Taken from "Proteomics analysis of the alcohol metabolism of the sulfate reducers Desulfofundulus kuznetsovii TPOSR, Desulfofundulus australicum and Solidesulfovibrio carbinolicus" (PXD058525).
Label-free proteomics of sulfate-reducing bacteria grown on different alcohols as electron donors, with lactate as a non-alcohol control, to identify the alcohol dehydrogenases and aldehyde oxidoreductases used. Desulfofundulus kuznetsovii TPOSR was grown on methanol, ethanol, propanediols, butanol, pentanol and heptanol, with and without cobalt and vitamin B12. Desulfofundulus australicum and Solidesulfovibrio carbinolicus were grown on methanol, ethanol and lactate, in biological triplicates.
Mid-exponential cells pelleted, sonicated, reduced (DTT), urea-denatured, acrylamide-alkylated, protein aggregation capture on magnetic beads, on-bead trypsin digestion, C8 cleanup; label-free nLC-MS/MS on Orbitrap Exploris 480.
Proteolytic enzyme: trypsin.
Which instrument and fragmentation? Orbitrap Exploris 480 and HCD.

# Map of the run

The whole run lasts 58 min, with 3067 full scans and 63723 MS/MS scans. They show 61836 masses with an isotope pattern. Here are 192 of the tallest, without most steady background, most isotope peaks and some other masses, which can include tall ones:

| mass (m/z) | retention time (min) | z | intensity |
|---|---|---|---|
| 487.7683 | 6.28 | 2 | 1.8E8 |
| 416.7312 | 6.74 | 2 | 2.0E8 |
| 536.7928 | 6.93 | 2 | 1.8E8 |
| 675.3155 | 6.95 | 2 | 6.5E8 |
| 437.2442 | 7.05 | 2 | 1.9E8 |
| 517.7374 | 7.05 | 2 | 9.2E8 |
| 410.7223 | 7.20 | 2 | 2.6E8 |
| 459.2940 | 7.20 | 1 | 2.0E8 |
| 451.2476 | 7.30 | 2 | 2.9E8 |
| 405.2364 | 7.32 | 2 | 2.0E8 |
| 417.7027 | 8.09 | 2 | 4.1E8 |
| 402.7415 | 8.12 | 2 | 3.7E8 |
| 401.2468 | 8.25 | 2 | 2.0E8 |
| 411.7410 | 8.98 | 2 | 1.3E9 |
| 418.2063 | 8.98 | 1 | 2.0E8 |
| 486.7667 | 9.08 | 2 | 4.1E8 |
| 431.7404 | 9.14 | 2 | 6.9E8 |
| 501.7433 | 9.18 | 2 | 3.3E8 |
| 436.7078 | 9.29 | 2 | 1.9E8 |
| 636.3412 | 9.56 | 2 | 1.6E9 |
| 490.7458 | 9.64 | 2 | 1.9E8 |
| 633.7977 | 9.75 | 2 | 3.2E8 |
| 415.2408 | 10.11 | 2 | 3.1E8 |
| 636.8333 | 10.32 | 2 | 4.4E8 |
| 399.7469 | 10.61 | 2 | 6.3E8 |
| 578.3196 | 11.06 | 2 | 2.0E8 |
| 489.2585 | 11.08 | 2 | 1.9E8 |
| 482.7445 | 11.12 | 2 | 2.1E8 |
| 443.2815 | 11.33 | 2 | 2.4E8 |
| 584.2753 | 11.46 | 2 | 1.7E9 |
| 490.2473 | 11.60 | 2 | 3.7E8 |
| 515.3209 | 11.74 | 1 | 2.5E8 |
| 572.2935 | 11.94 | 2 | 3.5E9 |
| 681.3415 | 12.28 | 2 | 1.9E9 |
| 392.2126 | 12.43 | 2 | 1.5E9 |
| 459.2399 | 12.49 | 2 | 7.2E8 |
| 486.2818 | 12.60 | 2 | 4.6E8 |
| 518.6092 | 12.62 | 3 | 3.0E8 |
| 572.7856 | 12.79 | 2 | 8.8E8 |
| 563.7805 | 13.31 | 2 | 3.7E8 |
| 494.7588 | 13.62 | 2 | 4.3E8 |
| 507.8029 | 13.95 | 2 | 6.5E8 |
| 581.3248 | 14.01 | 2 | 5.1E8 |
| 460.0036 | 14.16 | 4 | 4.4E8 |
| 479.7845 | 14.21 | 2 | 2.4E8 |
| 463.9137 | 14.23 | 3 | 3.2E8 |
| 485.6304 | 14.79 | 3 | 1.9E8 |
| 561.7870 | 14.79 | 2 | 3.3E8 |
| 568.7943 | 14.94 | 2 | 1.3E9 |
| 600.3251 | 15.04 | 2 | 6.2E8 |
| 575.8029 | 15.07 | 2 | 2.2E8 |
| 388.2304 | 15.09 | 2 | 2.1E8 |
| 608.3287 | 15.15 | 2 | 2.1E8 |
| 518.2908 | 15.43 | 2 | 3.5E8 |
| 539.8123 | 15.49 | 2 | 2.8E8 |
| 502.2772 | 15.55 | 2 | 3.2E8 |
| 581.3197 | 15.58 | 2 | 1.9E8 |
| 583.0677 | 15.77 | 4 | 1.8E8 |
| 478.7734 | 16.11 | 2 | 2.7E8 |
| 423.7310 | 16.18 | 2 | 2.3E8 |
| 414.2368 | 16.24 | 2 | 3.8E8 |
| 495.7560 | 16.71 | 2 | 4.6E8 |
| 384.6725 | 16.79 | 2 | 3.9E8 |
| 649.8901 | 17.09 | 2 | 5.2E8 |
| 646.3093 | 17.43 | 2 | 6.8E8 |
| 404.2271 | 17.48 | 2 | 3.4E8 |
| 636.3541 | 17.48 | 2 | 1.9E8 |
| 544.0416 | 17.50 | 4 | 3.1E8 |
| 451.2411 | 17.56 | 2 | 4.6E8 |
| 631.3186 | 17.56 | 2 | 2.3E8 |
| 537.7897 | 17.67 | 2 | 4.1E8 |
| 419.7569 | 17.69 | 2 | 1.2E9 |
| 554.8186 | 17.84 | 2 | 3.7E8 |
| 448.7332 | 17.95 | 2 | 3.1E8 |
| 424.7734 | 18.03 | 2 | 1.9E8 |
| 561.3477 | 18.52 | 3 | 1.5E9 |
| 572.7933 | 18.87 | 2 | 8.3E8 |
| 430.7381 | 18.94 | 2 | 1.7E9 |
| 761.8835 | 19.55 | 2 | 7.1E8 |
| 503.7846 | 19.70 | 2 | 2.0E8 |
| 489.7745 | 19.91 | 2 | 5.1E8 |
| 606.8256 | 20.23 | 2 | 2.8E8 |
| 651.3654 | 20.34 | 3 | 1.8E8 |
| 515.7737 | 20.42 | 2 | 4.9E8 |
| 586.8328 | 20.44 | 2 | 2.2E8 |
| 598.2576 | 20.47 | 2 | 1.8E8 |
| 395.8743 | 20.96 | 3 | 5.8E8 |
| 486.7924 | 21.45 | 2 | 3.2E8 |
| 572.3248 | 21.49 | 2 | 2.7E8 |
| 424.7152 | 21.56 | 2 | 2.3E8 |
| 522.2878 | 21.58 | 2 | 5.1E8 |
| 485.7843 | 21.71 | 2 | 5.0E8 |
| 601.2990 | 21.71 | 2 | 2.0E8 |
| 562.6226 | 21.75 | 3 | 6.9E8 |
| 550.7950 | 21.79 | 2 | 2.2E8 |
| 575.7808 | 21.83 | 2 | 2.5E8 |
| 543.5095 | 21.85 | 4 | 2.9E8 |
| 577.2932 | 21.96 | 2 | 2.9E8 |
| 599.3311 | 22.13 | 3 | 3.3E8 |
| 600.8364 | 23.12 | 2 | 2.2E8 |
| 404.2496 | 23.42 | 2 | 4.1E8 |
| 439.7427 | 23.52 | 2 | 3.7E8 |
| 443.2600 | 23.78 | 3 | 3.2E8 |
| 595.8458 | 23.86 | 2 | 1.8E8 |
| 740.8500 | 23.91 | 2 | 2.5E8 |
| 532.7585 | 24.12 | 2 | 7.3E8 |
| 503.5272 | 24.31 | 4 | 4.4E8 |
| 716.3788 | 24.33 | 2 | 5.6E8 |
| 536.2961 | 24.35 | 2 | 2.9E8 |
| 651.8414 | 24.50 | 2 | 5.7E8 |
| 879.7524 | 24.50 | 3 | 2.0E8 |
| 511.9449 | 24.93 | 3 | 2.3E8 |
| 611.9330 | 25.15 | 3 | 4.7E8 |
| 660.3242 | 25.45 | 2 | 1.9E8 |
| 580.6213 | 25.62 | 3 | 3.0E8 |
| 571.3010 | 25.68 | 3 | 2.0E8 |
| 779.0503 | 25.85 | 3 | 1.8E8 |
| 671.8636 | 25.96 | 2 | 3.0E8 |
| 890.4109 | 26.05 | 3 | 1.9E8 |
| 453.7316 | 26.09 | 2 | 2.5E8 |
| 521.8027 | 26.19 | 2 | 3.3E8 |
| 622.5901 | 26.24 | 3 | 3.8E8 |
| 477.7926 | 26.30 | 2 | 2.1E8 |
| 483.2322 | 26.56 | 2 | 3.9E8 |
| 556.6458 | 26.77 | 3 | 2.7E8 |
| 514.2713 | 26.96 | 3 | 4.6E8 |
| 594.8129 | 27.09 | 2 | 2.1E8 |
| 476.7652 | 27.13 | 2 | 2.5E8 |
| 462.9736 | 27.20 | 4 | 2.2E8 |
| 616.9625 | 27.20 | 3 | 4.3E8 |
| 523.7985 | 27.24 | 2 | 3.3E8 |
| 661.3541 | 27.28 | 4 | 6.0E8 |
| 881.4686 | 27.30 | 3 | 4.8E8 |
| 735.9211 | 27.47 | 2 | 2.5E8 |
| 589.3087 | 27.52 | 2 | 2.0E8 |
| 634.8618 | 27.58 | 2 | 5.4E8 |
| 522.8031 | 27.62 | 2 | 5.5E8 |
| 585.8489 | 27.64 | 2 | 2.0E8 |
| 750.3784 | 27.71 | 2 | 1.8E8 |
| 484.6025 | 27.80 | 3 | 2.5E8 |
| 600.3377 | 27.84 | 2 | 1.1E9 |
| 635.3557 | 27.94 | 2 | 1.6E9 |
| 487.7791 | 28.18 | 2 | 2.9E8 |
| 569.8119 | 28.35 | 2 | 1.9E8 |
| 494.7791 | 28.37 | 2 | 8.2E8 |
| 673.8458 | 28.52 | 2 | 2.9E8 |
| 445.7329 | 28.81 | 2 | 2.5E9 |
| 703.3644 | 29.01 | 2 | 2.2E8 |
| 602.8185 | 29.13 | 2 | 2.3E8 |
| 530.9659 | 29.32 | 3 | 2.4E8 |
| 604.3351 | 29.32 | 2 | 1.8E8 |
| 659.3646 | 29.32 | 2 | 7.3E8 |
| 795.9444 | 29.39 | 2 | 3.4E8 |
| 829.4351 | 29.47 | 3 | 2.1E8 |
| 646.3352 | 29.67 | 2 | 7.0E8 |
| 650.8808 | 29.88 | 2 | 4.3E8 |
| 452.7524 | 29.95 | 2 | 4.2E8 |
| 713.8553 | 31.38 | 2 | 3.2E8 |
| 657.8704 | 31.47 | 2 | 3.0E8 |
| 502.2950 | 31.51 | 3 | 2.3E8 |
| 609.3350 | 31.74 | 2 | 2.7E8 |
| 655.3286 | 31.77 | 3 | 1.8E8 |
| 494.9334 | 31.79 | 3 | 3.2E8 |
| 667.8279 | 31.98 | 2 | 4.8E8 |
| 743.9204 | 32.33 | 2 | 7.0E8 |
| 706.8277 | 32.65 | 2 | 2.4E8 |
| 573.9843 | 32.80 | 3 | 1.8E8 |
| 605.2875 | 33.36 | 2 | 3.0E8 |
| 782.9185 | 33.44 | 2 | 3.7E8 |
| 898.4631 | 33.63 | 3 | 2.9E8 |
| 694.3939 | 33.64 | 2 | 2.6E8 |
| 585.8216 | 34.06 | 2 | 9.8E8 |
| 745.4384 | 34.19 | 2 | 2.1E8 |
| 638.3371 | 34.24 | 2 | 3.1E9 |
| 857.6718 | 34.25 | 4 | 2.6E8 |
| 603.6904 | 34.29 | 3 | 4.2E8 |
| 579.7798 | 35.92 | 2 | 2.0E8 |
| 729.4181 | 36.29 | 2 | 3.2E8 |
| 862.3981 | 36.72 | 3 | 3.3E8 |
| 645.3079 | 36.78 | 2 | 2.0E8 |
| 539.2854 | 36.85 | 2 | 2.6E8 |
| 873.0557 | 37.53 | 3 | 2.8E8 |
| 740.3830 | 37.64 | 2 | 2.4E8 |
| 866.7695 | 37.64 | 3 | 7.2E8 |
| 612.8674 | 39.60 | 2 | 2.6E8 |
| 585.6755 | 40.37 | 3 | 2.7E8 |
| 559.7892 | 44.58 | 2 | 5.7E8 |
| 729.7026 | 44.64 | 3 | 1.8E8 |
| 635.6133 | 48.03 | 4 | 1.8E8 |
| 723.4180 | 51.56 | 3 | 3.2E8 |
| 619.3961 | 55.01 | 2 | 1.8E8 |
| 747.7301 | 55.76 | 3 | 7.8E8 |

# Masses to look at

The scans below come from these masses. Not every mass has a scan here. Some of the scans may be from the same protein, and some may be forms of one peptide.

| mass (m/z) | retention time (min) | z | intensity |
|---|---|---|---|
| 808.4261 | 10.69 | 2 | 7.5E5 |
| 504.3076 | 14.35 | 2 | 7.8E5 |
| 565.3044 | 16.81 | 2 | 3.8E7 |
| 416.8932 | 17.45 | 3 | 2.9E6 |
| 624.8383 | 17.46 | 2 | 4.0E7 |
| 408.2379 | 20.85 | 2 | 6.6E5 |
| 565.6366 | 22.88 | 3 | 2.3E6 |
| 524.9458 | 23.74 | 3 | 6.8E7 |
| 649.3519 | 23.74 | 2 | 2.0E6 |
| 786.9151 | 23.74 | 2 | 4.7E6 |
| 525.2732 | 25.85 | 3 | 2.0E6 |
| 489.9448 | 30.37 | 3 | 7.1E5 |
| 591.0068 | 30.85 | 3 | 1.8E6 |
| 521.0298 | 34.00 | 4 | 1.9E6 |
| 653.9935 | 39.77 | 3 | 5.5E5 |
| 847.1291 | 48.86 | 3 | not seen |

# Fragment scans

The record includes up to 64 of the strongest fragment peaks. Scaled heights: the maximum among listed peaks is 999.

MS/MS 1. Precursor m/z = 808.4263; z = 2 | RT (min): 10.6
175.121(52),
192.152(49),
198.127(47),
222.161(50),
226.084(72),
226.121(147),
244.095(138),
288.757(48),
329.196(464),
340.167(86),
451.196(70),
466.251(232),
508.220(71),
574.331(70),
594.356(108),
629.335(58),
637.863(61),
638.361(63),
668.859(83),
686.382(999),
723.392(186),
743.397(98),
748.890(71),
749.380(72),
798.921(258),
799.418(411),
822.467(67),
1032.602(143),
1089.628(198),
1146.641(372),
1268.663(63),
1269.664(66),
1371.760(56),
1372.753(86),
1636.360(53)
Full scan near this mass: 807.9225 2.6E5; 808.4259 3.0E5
Interpreted peaks: 175.121 -> y1 +R | 329.196 -> y3 +PG | 466.251 -> y4 +H | 594.356 -> y5 +K | 723.392 -> y6 +E | 822.467 -> y7 +V | 1032.602 -> y9 +PL | 1089.628 -> y10 +G | 1146.641 -> y11 +G | 637.863 -> y12++ +Q | 1371.760 -> y13 +P | 686.382 -> y13++ | 743.397 -> y14++ +N | 244.095 -> b2 +EN | 629.335 -> y12-NH3++ | 226.084 -> b2-H2O | 451.196 -> b4-H2O | 508.220 -> b5-H2O | 1268.663 -> b12-H2O | 798.921 -> precursor-H2O++ | 799.418 -> precursor-NH3++ | 198.127 -> internal PQ-CO | 226.121 -> internal PQ | 340.167 -> internal NPQ | 638.361 -> y12++ M+1 | 1269.664 -> b12-H2O M+1 | 1372.753 -> y13 M+1
Peptide candidates:
1) ENPQGGPLVEKHPGR at M+1	0.99
Source protein: Pyridine nucleotide-disulfide oxidoreductase (C3Y92_14575, A0A4P6HMG7, Solidesulfovibrio carbinolicus)

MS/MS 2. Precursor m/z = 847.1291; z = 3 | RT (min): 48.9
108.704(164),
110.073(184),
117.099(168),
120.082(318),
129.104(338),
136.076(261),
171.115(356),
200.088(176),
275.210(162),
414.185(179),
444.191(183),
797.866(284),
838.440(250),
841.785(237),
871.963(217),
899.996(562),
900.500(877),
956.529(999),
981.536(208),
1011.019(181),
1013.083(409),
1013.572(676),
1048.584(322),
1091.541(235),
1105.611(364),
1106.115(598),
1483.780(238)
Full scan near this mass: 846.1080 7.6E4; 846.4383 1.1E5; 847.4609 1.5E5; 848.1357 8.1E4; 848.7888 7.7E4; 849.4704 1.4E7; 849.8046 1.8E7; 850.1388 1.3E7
Interpreted peaks: 899.996 -> y16++ | 956.529 -> y17++ +L | 1013.083 -> y18++ +I | 1048.584 -> y19++ +A | 1105.611 -> y20++ +N | 444.191 -> b4 | 171.115 -> a2 | 900.500 -> y16++ M+1 | 1106.115 -> y20++ M+1
Peptide candidates:
1) TPMNAILGLTDVALRTELTPEQR	0.60
Source protein: Sensory/regulatory protein RpfC (C3Y92_00205, A0A4P6HFP0, Solidesulfovibrio carbinolicus), if the peptide is right

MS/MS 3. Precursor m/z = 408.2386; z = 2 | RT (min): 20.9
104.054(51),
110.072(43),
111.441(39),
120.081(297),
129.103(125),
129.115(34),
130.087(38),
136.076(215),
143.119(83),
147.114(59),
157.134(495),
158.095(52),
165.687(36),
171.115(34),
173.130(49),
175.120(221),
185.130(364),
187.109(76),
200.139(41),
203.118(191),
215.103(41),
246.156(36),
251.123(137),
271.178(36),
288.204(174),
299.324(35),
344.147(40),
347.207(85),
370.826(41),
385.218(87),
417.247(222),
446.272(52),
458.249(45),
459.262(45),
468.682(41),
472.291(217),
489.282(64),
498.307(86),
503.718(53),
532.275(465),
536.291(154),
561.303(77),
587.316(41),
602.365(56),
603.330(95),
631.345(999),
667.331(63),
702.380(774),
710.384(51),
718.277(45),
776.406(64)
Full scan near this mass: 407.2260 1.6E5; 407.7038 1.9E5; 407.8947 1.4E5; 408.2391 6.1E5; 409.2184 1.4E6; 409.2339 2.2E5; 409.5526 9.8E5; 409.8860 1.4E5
Interpreted peaks: 175.120 -> y1 +R | 288.204 -> y2 +L | 417.247 -> y3 +E | 532.275 -> y4 +D | 631.345 -> y5 +V | 702.380 -> y6 +A | 185.130 -> b2 +LA | 158.095 -> y1-NH3 | 271.178 -> y2-NH3 | 157.134 -> a2 | 143.119 -> internal AV-CO | 171.115 -> internal AV | 187.109 -> internal VD-CO | 215.103 -> internal VD | 344.147 -> internal VDE | 129.115 -> imm(R)
Peptide candidates:
1) LAVDELR	0.98
Source protein: Sensory/regulatory protein RpfC (C3Y92_00205, A0A4P6HFP0, Solidesulfovibrio carbinolicus)

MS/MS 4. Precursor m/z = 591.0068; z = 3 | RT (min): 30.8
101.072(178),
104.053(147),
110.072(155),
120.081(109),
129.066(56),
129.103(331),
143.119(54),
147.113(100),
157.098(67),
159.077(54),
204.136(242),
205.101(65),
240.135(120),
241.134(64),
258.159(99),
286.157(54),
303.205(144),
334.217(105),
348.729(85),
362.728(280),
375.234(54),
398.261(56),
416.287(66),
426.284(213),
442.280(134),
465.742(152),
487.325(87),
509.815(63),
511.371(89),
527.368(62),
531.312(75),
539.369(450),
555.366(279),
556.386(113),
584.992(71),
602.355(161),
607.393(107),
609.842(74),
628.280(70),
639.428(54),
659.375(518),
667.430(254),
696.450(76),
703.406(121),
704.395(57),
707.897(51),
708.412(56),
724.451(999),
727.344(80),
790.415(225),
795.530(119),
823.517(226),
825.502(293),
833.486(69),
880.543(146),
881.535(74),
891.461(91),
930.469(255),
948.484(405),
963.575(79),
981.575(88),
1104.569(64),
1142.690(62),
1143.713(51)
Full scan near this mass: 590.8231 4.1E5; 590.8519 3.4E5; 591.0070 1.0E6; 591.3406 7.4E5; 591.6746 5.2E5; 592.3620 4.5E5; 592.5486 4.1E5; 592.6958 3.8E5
Interpreted peaks: 147.113 -> y1 +K | 204.136 -> y2 +G | 303.205 -> y3 +V | 416.287 -> y4 +L | 487.325 -> y5 +A | 602.355 -> y6 +D | 659.375 -> y7 +G | 790.415 -> y8 +M | 891.461 -> y9 +T | 948.484 -> y10 +G | 1104.569 -> y12 +GV | 426.284 -> b4 | 539.369 -> b5 +L | 667.430 -> b6 +Q | 334.217 -> b6++ | 724.451 -> b7 +G | 362.728 -> b7++ | 823.517 -> b8 +V | 880.543 -> b9 +G | 981.575 -> b10 +T | 129.103 -> y1-H2O | 930.469 -> y10-H2O | 465.742 -> y10-H2O++ | 963.575 -> b10-H2O | 511.371 -> a5 | 639.428 -> a6 | 696.450 -> a7 | 584.992 -> precursor-H2O+++ | 157.098 -> internal GV | 159.077 -> internal GT | 101.072 -> imm(Q) | 104.053 -> imm(M)
Peptide candidates:
1) RVLGLQGVGTMGDALVGK	0.99
Source protein: Pyridine nucleotide-disulfide oxidoreductase (C3Y92_14575, A0A4P6HMG7, Solidesulfovibrio carbinolicus)
Looks chimeric with: ARTILPFGPQHPVLPEPLHLK, charge 4, m/z 590.85; its peaks: 442.280 -> b4 | 555.366 -> b5 | 607.393 -> y5 | 833.486 -> y7 | 1142.690 -> y10

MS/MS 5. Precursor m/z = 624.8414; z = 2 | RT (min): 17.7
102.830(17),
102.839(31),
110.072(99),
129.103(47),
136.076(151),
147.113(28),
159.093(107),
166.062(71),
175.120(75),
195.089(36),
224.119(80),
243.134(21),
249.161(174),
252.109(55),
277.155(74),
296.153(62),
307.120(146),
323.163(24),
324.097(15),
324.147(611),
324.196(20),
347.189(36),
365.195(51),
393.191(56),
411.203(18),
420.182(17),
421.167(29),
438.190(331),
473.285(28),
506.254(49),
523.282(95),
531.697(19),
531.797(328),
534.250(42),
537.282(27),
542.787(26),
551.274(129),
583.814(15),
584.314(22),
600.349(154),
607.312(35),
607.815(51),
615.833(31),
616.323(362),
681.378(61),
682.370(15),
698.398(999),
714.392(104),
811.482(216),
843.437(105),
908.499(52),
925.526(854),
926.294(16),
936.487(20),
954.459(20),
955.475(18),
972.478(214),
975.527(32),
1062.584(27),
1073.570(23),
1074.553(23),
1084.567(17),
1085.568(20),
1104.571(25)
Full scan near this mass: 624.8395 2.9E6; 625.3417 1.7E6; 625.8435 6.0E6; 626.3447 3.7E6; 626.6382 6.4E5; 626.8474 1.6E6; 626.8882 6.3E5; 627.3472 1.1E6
Interpreted peaks: 175.120 -> y1 +R | 473.285 -> y4 +GQL | 698.398 -> y6 +PQ | 811.482 -> y7 +I | 925.526 -> y8 +N | 1062.584 -> y9 +H | 531.797 -> y9++ | 324.147 -> b2 +WH | 438.190 -> b3 +N | 551.274 -> b4 +I | 1074.553 -> b9 | 584.314 -> y5-NH3 | 908.499 -> y8-NH3 | 523.282 -> y9-NH3++ | 420.182 -> b3-H2O | 421.167 -> b3-NH3 | 534.250 -> b4-NH3 | 296.153 -> a2 | 615.833 -> precursor-H2O++ | 616.323 -> precursor-NH3++ | 252.109 -> internal HN | 365.195 -> internal HNI | 411.203 -> internal PQGQ | 110.072 -> imm(H) | 159.093 -> imm(W)
Peptide candidates:
1) WHNIPQGQLR	0.99
Source protein: Pyridine nucleotide-disulfide oxidoreductase (C3Y92_14575, A0A4P6HMG7, Solidesulfovibrio carbinolicus)
Looks chimeric with: YLEENPTQVR, charge 2, m/z 624.81; its peaks: 277.155 -> b2 | 600.349 -> y5 | 714.392 -> y6 | 843.437 -> y7 | 972.478 -> y8 | 1085.568 -> y9

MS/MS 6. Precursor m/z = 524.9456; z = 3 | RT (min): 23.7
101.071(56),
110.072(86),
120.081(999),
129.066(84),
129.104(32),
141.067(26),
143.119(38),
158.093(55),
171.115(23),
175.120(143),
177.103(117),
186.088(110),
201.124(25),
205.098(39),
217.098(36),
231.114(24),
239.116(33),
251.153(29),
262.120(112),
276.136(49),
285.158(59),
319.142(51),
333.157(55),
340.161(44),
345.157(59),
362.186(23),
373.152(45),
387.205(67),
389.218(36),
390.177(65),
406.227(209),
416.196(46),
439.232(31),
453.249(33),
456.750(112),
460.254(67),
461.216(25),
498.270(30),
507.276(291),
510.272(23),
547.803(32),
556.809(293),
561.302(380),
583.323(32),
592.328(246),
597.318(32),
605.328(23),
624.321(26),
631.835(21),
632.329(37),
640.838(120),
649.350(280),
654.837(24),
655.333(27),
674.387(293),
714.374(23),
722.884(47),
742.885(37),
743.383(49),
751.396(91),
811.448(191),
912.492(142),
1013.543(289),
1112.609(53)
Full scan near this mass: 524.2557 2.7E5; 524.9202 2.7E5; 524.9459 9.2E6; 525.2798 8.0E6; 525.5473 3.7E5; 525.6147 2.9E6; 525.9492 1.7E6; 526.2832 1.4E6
Interpreted peaks: 175.120 -> y1 +R | 389.218 -> y3 +VD | 460.254 -> y4 +A | 561.302 -> y5 +T | 674.387 -> y6 +I | 811.448 -> y7 +H | 406.227 -> y7++ | 912.492 -> y8 +T | 456.750 -> y8++ | 1013.543 -> y9 +T | 507.276 -> y9++ | 1112.609 -> y10 +V | 556.809 -> y10++ | 592.328 -> y11++ +A | 649.350 -> y12++ +N | 722.884 -> y13++ +F | 751.396 -> y14++ +G | 129.066 -> b2 +AG | 276.136 -> b3 +F | 390.177 -> b4 +N | 461.216 -> b5 +A | 158.093 -> y1-NH3 | 498.270 -> y9-H2O++ | 547.803 -> y10-H2O++ | 583.323 -> y11-H2O++ | 640.838 -> y12-NH3++ | 714.374 -> y13-NH3++ | 742.885 -> y14-NH3++ | 373.152 -> b4-NH3 | 101.071 -> a2 | 362.186 -> a4 | 143.119 -> internal AV-CO | 171.115 -> internal AV | 177.103 -> internal GF-CO | 186.088 -> internal NA | 201.124 -> internal VT | 205.098 -> internal GF | 239.116 -> internal TH | 251.153 -> internal HI | 262.120 -> internal FN | 285.158 -> internal NAV | 319.142 -> internal GFN | 333.157 -> internal FNA | 340.161 -> internal TTH | 439.232 -> internal VTTH | 453.249 -> internal TTHI | 110.072 -> imm(H) | 120.081 -> imm(F) | 743.383 -> y14-NH3++ M+1
Peptide candidates:
1) AGFNAVTTHITAVDR	0.99
Source protein: Pyridine nucleotide-disulfide oxidoreductase (C3Y92_14575, A0A4P6HMG7, Solidesulfovibrio carbinolicus)

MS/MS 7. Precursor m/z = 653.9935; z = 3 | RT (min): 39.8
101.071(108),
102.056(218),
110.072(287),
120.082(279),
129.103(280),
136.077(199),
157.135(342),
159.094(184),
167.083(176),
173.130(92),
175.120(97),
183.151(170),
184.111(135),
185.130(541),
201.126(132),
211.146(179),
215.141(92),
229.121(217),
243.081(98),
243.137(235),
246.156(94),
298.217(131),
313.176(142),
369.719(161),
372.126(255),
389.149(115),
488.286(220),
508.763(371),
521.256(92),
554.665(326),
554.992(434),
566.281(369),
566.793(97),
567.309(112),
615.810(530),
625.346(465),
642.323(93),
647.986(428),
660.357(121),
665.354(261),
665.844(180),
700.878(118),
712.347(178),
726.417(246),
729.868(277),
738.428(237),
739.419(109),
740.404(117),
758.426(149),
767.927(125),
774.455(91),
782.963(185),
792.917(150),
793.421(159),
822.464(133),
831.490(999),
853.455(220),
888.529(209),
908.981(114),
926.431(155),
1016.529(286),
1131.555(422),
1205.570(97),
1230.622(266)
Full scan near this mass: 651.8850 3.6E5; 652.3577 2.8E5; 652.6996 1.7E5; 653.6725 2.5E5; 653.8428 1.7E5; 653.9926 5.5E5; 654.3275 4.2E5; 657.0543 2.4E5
Interpreted peaks: 175.120 -> y1 +R | 246.156 -> y2 +A | 488.286 -> y4 +EL | 625.346 -> y5 +H | 313.176 -> y5++ | 738.428 -> y6 +L | 369.719 -> y6++ | 853.455 -> y7 +D | 1016.529 -> y8 +Y | 508.763 -> y8++ | 1131.555 -> y9 +D | 566.281 -> y9++ | 1230.622 -> y10 +V | 615.810 -> y10++ | 665.354 -> y11++ +V | 729.868 -> y12++ +E | 389.149 -> b3 +QME | 243.081 -> b2-NH3 | 372.126 -> b3-NH3 | 712.347 -> b6-H2O | 926.431 -> b8-H2O | 101.071 -> a1 | 647.986 -> precursor-H2O+++ | 157.135 -> internal LA-CO | 185.130 -> internal LA | 201.126 -> internal EV-CO | 215.141 -> internal EL-CO | 229.121 -> internal EV | 243.137 -> internal EL | 102.056 -> imm(E) | 110.072 -> imm(H) | 136.077 -> imm(Y)
Peptide candidates:
1) QMELEVVDYDLHELAR	0.99
Source protein: Sensory/regulatory protein RpfC (C3Y92_00205, A0A4P6HFP0, Solidesulfovibrio carbinolicus)

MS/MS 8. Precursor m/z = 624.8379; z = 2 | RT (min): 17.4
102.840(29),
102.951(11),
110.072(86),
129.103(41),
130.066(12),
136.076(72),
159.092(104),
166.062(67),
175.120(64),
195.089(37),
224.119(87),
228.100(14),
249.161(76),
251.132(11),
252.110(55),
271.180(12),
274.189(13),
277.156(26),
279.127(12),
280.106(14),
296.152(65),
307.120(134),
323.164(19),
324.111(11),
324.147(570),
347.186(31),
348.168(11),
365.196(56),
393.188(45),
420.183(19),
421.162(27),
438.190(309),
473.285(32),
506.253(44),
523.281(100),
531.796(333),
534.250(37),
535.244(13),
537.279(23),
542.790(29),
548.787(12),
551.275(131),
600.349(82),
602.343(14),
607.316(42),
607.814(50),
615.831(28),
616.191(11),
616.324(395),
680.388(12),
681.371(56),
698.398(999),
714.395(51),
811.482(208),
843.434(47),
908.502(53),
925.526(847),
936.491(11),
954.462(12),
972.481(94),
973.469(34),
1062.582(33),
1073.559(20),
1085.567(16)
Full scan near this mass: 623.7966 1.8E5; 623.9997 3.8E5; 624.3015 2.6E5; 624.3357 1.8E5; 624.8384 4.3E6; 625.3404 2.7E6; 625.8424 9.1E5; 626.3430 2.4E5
Same precursor as scan 5 and at about the same time. Shared peaks include scan 5's b4, y1, y4, y6, y7, y8, y9 and y9++.
Interpreted peaks: 175.120 -> y1 +R | 473.285 -> y4 +GQL | 698.398 -> y6 +PQ | 811.482 -> y7 +I | 925.526 -> y8 +N | 1062.582 -> y9 +H | 531.796 -> y9++ | 324.147 -> b2 +WH | 438.190 -> b3 +N | 551.275 -> b4 +I | 271.180 -> y2-NH3 | 681.371 -> y6-NH3 | 908.502 -> y8-NH3 | 523.281 -> y9-NH3++ | 420.183 -> b3-H2O | 421.162 -> b3-NH3 | 534.250 -> b4-NH3 | 296.152 -> a2 | 615.831 -> precursor-H2O++ | 616.324 -> precursor-NH3++ | 252.110 -> internal HN | 365.196 -> internal HNI | 110.072 -> imm(H) | 159.092 -> imm(W)
Peptide candidates:
1) WHNIPQGQLR	0.99
Source protein: Pyridine nucleotide-disulfide oxidoreductase (C3Y92_14575, A0A4P6HMG7, Solidesulfovibrio carbinolicus)
Looks chimeric with: YLEENPTQVR, charge 2, m/z 624.81; its peaks: 274.189 -> y2 | 277.156 -> b2 | 535.244 -> b4 | 600.349 -> y5 | 714.395 -> y6 | 843.434 -> y7 | 972.481 -> y8 | 1085.567 -> y9

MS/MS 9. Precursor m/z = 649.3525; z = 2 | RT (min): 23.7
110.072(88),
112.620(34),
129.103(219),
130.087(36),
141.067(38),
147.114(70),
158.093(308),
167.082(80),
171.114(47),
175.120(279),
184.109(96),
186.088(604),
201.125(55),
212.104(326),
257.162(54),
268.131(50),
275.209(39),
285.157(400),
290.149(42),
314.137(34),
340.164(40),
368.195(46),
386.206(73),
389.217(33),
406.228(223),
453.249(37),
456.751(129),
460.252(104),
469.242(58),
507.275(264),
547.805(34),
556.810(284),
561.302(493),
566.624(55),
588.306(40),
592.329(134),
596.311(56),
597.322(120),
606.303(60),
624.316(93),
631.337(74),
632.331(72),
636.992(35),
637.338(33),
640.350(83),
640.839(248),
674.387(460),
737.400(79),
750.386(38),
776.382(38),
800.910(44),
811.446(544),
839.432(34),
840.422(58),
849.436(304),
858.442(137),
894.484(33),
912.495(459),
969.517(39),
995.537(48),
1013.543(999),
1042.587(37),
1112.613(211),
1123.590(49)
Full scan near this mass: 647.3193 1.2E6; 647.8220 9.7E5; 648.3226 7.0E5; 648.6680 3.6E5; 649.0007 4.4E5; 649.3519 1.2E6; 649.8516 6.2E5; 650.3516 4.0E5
Against scan 6, the neutral mass is about 275.12 Da lighter. The two peak together, so the shorter may have broken off the longer in the ion source. The peaks in common include that scan's y7++, y8, y8++, y9, y9++, y10, y10++ and y11++. Moved by the same mass: that scan's b5 to 186.088 (b2 here).
Interpreted peaks: 175.120 -> y1 +R | 290.149 -> y2 +D | 389.217 -> y3 +V | 460.252 -> y4 +A | 561.302 -> y5 +T | 674.387 -> y6 +I | 811.446 -> y7 +H | 406.228 -> y7++ | 912.495 -> y8 +T | 456.751 -> y8++ | 1013.543 -> y9 +T | 507.275 -> y9++ | 1112.613 -> y10 +V | 556.810 -> y10++ | 592.329 -> y11++ +A | 186.088 -> b2 +NA | 285.157 -> b3 +V | 386.206 -> b4 +T | 624.316 -> b6 +TH | 737.400 -> b7 +I | 1123.590 -> b11 | 894.484 -> y8-H2O | 995.537 -> y9-H2O | 547.805 -> y10-H2O++ | 268.131 -> b3-NH3 | 368.195 -> b4-H2O | 469.242 -> b5-H2O | 606.303 -> b6-H2O | 158.093 -> a2 | 257.162 -> a3 | 640.350 -> precursor-H2O++ | 640.839 -> precursor-NH3++ | 171.114 -> internal AV | 201.125 -> internal VT | 340.164 -> internal TTH | 453.249 -> internal TTHI | 110.072 -> imm(H)
Peptide candidates:
1) NAVTTHITAVDR	0.99
Source protein: Pyridine nucleotide-disulfide oxidoreductase (C3Y92_14575, A0A4P6HMG7, Solidesulfovibrio carbinolicus)

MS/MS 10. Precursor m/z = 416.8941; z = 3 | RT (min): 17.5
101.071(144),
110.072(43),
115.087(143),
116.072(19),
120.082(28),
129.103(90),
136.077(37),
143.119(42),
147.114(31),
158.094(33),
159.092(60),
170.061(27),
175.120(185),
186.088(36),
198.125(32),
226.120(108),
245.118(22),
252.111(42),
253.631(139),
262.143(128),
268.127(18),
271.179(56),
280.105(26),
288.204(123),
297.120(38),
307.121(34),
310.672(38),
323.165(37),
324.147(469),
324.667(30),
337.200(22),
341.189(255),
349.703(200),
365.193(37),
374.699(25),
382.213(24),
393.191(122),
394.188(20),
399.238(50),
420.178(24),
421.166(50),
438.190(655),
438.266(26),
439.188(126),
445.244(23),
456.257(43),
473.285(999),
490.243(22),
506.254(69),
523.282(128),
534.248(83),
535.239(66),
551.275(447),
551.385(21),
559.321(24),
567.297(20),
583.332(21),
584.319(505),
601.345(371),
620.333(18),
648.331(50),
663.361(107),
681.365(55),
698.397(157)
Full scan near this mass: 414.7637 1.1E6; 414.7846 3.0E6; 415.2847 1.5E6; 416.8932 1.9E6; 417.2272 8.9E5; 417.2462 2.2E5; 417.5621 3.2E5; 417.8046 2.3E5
The same neutral mass as scan 8, in a different charge state and at about the same time. Recurring here: scan 8's b2, b3, b4, y1, y4 and y6.
Interpreted peaks: 175.120 -> y1 +R | 288.204 -> y2 +L | 473.285 -> y4 +GQ | 601.345 -> y5 +Q | 698.397 -> y6 +P | 349.703 -> y6++ | 324.147 -> b2 +WH | 438.190 -> b3 +N | 551.275 -> b4 +I | 648.331 -> b5 +P | 324.667 -> b5++ | 158.094 -> y1-NH3 | 271.179 -> y2-NH3 | 399.238 -> y3-NH3 | 456.257 -> y4-NH3 | 584.319 -> y5-NH3 | 681.365 -> y6-NH3 | 341.189 -> y6-NH3++ | 523.282 -> y9-NH3++ | 420.178 -> b3-H2O | 421.166 -> b3-NH3 | 534.248 -> b4-NH3 | 620.333 -> a5 | 186.088 -> internal QG | 198.125 -> internal PQ-CO | 226.120 -> internal PQ | 252.111 -> internal HN | 365.193 -> internal HNI | 101.071 -> imm(Q) | 110.072 -> imm(H) | 159.092 -> imm(W)
Peptide candidates:
1) WHNIPQGQLR	0.99
Source protein: Pyridine nucleotide-disulfide oxidoreductase (C3Y92_14575, A0A4P6HMG7, Solidesulfovibrio carbinolicus)

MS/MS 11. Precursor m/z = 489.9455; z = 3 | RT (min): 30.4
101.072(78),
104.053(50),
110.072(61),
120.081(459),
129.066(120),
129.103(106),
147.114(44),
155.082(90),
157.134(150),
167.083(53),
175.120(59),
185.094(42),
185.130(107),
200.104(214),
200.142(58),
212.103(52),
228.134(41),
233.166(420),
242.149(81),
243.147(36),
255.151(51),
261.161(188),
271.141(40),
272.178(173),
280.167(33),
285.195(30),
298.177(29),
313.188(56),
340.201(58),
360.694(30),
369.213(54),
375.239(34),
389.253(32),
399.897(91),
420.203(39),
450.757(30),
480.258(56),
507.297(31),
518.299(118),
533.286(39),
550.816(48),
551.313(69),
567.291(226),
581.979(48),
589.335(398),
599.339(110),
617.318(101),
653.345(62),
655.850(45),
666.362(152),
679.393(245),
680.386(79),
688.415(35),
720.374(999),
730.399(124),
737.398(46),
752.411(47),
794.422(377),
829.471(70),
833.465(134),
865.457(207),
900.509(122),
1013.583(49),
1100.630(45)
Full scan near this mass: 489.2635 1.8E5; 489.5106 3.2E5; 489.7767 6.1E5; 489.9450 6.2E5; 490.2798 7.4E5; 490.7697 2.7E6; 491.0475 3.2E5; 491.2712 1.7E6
Interpreted peaks: 175.120 -> y1 +R | 480.258 -> y4 +AFS | 617.318 -> y5 +H | 730.399 -> y6 +I | 829.471 -> y7 +V | 900.509 -> y8 +A | 450.757 -> y8++ | 1013.583 -> y9 +L | 507.297 -> y9++ | 1100.630 -> y10 +S | 550.816 -> y10++ | 599.339 -> y11++ +P | 129.066 -> b2 +GA | 200.104 -> b3 +A | 271.141 -> b4 +A | 101.072 -> a2 | 243.147 -> a4 | 280.167 -> internal PSL-H2O | 298.177 -> internal PSL | 369.213 -> internal APSL | 110.072 -> imm(H) | 120.081 -> imm(F)
Peptide candidates:
1) GAAAPSLAVIHAFSR	0.99
Source protein: Sensory/regulatory protein RpfC (C3Y92_00205, A0A4P6HFP0, Solidesulfovibrio carbinolicus)
Looks chimeric with: IAGAVGFSTR, charge 2, m/z 489.77; its peaks: 185.130 -> b2 | 242.149 -> b3 | 313.188 -> b4 | 567.291 -> y5 | 666.362 -> y6 | 737.398 -> y7 | 794.422 -> y8 | 865.457 -> y9

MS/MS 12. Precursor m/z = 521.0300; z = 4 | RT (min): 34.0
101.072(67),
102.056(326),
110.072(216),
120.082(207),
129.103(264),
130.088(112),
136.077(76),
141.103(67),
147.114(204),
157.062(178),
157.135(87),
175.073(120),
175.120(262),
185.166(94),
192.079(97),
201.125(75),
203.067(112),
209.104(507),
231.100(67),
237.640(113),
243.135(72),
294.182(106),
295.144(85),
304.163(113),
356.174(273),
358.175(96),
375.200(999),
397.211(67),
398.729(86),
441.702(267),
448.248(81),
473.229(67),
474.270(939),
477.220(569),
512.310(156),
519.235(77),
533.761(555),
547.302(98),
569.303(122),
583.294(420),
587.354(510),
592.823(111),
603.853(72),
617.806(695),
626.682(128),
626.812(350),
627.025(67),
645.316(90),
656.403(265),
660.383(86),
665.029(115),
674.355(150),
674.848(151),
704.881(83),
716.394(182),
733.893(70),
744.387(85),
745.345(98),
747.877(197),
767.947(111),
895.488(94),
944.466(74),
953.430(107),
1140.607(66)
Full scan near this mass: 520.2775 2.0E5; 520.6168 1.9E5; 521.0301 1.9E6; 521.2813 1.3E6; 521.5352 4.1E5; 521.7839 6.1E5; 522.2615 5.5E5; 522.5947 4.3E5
Interpreted peaks: 175.120 -> y1 +R | 304.163 -> y2 +E | 375.200 -> y3 +A | 474.270 -> y4 +V | 237.640 -> y4++ | 587.354 -> y5 +L | 294.182 -> y5++ | 716.394 -> y6 +E | 209.104 -> b2 +AH | 356.174 -> b3 +F | 519.235 -> b4 +Y | 441.702 -> b7++ +PEH | 953.430 -> b8 +A | 477.220 -> b8++ | 533.761 -> b9++ +L | 583.294 -> b10++ +V | 626.812 -> b11++ +S | 747.877 -> b13++ +LE | 358.175 -> y3-NH3 | 617.806 -> b11-H2O++ | 674.355 -> b12-H2O++ | 201.125 -> internal SL | 243.135 -> internal LE | 102.056 -> imm(E) | 110.072 -> imm(H) | 120.082 -> imm(F) | 136.077 -> imm(Y)
Peptide candidates:
1) AHFYPEHALVSLELVAER	0.99
Source protein: Pyridine nucleotide-disulfide oxidoreductase (C3Y92_14575, A0A4P6HMG7, Solidesulfovibrio carbinolicus)

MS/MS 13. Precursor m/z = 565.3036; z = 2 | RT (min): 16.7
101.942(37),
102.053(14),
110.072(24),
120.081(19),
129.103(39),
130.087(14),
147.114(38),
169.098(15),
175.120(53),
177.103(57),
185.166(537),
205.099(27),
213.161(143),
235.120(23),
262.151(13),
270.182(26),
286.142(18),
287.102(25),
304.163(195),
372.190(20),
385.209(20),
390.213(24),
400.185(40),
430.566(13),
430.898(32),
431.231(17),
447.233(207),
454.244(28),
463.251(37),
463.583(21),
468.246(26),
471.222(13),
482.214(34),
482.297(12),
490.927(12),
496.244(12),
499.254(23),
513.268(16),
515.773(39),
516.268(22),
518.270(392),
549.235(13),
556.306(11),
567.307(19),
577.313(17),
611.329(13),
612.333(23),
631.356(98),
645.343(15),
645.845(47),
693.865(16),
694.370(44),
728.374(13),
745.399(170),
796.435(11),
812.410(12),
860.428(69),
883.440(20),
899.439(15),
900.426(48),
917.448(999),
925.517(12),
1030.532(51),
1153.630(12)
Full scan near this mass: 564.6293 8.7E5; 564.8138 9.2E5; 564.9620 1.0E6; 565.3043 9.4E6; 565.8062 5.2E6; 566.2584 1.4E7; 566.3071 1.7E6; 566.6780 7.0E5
Interpreted peaks: 175.120 -> y1 +R | 262.151 -> y2 +S | 390.213 -> y4 +GA | 447.233 -> y5 +G | 518.270 -> y6 +A | 631.356 -> y7 +L | 745.399 -> y8 +N | 860.428 -> y9 +D | 917.448 -> y10 +G | 1030.532 -> y11 +I | 515.773 -> y11++ | 213.161 -> b2 +VI | 270.182 -> b3 +G | 385.209 -> b4 +D | 499.254 -> b5 +N | 612.333 -> b6 +L | 728.374 -> y8-NH3 | 899.439 -> y10-H2O | 900.426 -> y10-NH3 | 185.166 -> a2 | 286.142 -> internal IGD | 287.102 -> internal GDN | 400.185 -> internal IGDN
Peptide candidates:
1) VIGDNLAGGASR	0.99
Source protein: Pyridine nucleotide-disulfide oxidoreductase (C3Y92_14575, A0A4P6HMG7, Solidesulfovibrio carbinolicus)

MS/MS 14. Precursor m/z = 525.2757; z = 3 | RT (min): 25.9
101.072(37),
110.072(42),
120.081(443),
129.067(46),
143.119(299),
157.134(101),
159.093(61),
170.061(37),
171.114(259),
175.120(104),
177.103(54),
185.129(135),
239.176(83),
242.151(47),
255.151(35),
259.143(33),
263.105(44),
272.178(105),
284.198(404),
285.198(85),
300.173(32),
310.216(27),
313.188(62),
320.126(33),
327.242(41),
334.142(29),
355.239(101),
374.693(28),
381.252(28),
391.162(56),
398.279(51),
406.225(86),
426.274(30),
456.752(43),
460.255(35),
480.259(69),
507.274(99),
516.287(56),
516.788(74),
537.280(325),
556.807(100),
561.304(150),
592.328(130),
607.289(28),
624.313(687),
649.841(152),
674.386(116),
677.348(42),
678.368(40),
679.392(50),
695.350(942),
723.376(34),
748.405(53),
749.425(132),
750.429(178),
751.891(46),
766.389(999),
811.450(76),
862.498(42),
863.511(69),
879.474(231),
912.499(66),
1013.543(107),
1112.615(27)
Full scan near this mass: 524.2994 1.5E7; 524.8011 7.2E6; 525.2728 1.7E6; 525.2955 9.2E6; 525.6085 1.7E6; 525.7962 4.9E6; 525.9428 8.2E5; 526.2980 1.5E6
Against scan 6, the neutral mass is about 0.99 Da heavier. The peaks in common include scan 6's y7++, y8, y8++, y9, y9++, y10, y10++ and y11++. Shifted by that mass, divided by the ion's charge: that scan's b4 to 391.162, y12++ to 649.841, y13++ to 723.376, y14++ to 751.891.
Interpreted peaks: 175.120 -> y1 +R | 460.255 -> y4 +AVD | 561.304 -> y5 +T | 674.386 -> y6 +I | 811.450 -> y7 +H | 406.225 -> y7++ | 912.499 -> y8 +T | 456.752 -> y8++ | 1013.543 -> y9 +T | 507.274 -> y9++ | 1112.615 -> y10 +V | 556.807 -> y10++ | 592.328 -> y11++ +A | 649.841 -> y12++ +N[+0.9840] | 723.376 -> y13++ +F | 751.891 -> y14++ +G | 129.067 -> b2 +AG | 391.162 -> b4 +FN[+0.9840] | 101.072 -> a2 | 320.126 -> internal GFN[+0.9840] | 334.142 -> internal FN[+0.9840]A | 110.072 -> imm(H) | 120.081 -> imm(F)
Peptide candidates:
1) AGFN[+0.9840]AVTTHITAVDR	0.99
Source protein: Pyridine nucleotide-disulfide oxidoreductase (C3Y92_14575, A0A4P6HMG7, Solidesulfovibrio carbinolicus)

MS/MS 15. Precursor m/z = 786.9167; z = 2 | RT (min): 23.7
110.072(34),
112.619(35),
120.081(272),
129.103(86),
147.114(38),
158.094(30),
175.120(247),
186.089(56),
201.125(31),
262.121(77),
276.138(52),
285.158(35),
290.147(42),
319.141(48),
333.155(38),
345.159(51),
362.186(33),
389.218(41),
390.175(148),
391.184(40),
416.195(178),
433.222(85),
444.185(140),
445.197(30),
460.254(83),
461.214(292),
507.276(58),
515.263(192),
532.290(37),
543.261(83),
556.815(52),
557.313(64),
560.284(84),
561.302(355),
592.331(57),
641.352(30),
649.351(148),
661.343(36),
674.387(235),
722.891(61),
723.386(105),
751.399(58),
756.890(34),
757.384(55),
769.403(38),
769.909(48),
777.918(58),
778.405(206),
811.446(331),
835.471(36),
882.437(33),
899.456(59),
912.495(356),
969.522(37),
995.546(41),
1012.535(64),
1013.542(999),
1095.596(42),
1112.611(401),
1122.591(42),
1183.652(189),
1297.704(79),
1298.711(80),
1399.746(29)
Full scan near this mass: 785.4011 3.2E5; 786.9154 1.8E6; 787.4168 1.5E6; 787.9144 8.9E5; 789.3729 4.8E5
Same neutral mass as scan 6, in a different charge state and at about the same time. The peaks in common include scan 6's y9, y9++, y10, y10++, y11++, y12++, y13++ and y14++.
Interpreted peaks: 175.120 -> y1 +R | 290.147 -> y2 +D | 389.218 -> y3 +V | 460.254 -> y4 +A | 561.302 -> y5 +T | 674.387 -> y6 +I | 811.446 -> y7 +H | 912.495 -> y8 +T | 1013.542 -> y9 +T | 507.276 -> y9++ | 1112.611 -> y10 +V | 556.815 -> y10++ | 1183.652 -> y11 +A | 592.331 -> y11++ | 1297.704 -> y12 +N | 649.351 -> y12++ | 722.891 -> y13++ +F | 751.399 -> y14++ +G | 276.138 -> b3 +AGF | 390.175 -> b4 +N | 461.214 -> b5 +A | 560.284 -> b6 +V | 661.343 -> b7 +T | 899.456 -> b9 +TH | 1012.535 -> b10 +I | 158.094 -> y1-NH3 | 995.546 -> y9-H2O | 1095.596 -> y10-NH3 | 444.185 -> b5-NH3 | 543.261 -> b6-NH3 | 362.186 -> a4 | 433.222 -> a5 | 532.290 -> a6 | 777.918 -> precursor-H2O++ | 778.405 -> precursor-NH3++ | 186.089 -> internal NA | 201.125 -> internal VT | 262.121 -> internal FN | 285.158 -> internal NAV | 319.141 -> internal GFN | 333.155 -> internal FNA | 110.072 -> imm(H) | 120.081 -> imm(F) | 557.313 -> y10++ M+1 | 723.386 -> y13++ M+1 | 1298.711 -> y12 M+1
Peptide candidates:
1) AGFNAVTTHITAVDR	0.99
Source protein: Pyridine nucleotide-disulfide oxidoreductase (C3Y92_14575, A0A4P6HMG7, Solidesulfovibrio carbinolicus)

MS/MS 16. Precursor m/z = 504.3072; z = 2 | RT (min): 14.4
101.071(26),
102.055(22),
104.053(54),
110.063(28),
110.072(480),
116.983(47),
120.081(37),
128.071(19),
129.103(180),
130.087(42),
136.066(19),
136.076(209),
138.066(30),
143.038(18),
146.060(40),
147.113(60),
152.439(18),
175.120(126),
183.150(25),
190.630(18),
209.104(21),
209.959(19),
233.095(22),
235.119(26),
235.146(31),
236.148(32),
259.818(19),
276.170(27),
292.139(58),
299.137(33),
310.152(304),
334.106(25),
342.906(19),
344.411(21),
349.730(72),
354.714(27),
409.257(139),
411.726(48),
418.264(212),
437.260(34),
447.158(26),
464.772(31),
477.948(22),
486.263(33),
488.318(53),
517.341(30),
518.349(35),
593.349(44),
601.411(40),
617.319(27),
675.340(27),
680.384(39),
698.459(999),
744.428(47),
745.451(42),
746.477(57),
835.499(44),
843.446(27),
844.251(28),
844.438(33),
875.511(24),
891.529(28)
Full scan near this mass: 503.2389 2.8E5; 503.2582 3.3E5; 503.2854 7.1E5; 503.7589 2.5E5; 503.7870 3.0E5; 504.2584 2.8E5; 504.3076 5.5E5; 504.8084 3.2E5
Interpreted peaks: 175.120 -> y1 +R | 276.170 -> y2 +T | 488.318 -> y4 +LV | 601.411 -> y5 +L | 698.459 -> y6 +P | 349.730 -> y6++ | 835.499 -> y7 +H | 418.264 -> y7++ | 310.152 -> b3 +TAH | 236.148 -> y4-NH3++ | 409.257 -> y7-H2O++ | 292.139 -> b3-H2O | 209.104 -> internal AH | 235.119 -> internal HP | 110.072 -> imm(H)
Peptide candidates:
1) TAHPLLVTR	0.99
Source protein: Sensory/regulatory protein RpfC (C3Y92_00205, A0A4P6HFP0, Solidesulfovibrio carbinolicus)

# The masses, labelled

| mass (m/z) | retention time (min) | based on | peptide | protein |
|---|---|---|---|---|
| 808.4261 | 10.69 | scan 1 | ENPQGGPLVEKHPGR at M+1 | Pyridine nucleotide-disulfide oxidoreductase (A0A4P6HMG7) |
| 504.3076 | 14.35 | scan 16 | TAHPLLVTR | Sensory/regulatory protein RpfC (A0A4P6HFP0) |
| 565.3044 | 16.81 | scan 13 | VIGDNLAGGASR | Pyridine nucleotide-disulfide oxidoreductase (A0A4P6HMG7) |
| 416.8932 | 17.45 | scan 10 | WHNIPQGQLR | Pyridine nucleotide-disulfide oxidoreductase (A0A4P6HMG7) |
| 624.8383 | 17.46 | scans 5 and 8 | WHNIPQGQLR | Pyridine nucleotide-disulfide oxidoreductase (A0A4P6HMG7) |
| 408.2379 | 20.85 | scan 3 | LAVDELR | Sensory/regulatory protein RpfC (A0A4P6HFP0) |
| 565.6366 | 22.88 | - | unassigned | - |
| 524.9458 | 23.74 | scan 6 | AGFNAVTTHITAVDR | Pyridine nucleotide-disulfide oxidoreductase (A0A4P6HMG7) |
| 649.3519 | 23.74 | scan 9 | NAVTTHITAVDR | Pyridine nucleotide-disulfide oxidoreductase (A0A4P6HMG7) |
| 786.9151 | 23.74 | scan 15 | AGFNAVTTHITAVDR | Pyridine nucleotide-disulfide oxidoreductase (A0A4P6HMG7) |
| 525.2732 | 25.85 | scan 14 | AGFN[+0.9840]AVTTHITAVDR | Pyridine nucleotide-disulfide oxidoreductase (A0A4P6HMG7) |
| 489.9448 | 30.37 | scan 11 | GAAAPSLAVIHAFSR | Sensory/regulatory protein RpfC (A0A4P6HFP0) |
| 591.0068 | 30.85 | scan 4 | RVLGLQGVGTMGDALVGK | Pyridine nucleotide-disulfide oxidoreductase (A0A4P6HMG7) |
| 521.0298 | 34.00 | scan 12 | AHFYPEHALVSLELVAER | Pyridine nucleotide-disulfide oxidoreductase (A0A4P6HMG7) |
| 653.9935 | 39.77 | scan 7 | QMELEVVDYDLHELAR | Sensory/regulatory protein RpfC (A0A4P6HFP0) |
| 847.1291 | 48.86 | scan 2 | TPMNAILGLTDVALRTELTPEQR (uncertain) | Sensory/regulatory protein RpfC (A0A4P6HFP0), if the peptide is right |

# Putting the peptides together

- Scans 1, 4, 5, 6, 8, 9, 10, 12, 13, 14 and 15: 7 peptides of Pyridine nucleotide-disulfide oxidoreductase (C3Y92_14575, A0A4P6HMG7, Solidesulfovibrio carbinolicus). These scans cover residues 319-330, 360-392, 396-413 and 489-513 of its 567 residues.
- Scans 3, 7, 11 and 16: 4 peptides of Sensory/regulatory protein RpfC (C3Y92_00205, A0A4P6HFP0, Solidesulfovibrio carbinolicus). These scans cover residues 45-59, 481-487, 586-594 and 745-760 of its 1199 residues. Scan 2 may belong here too.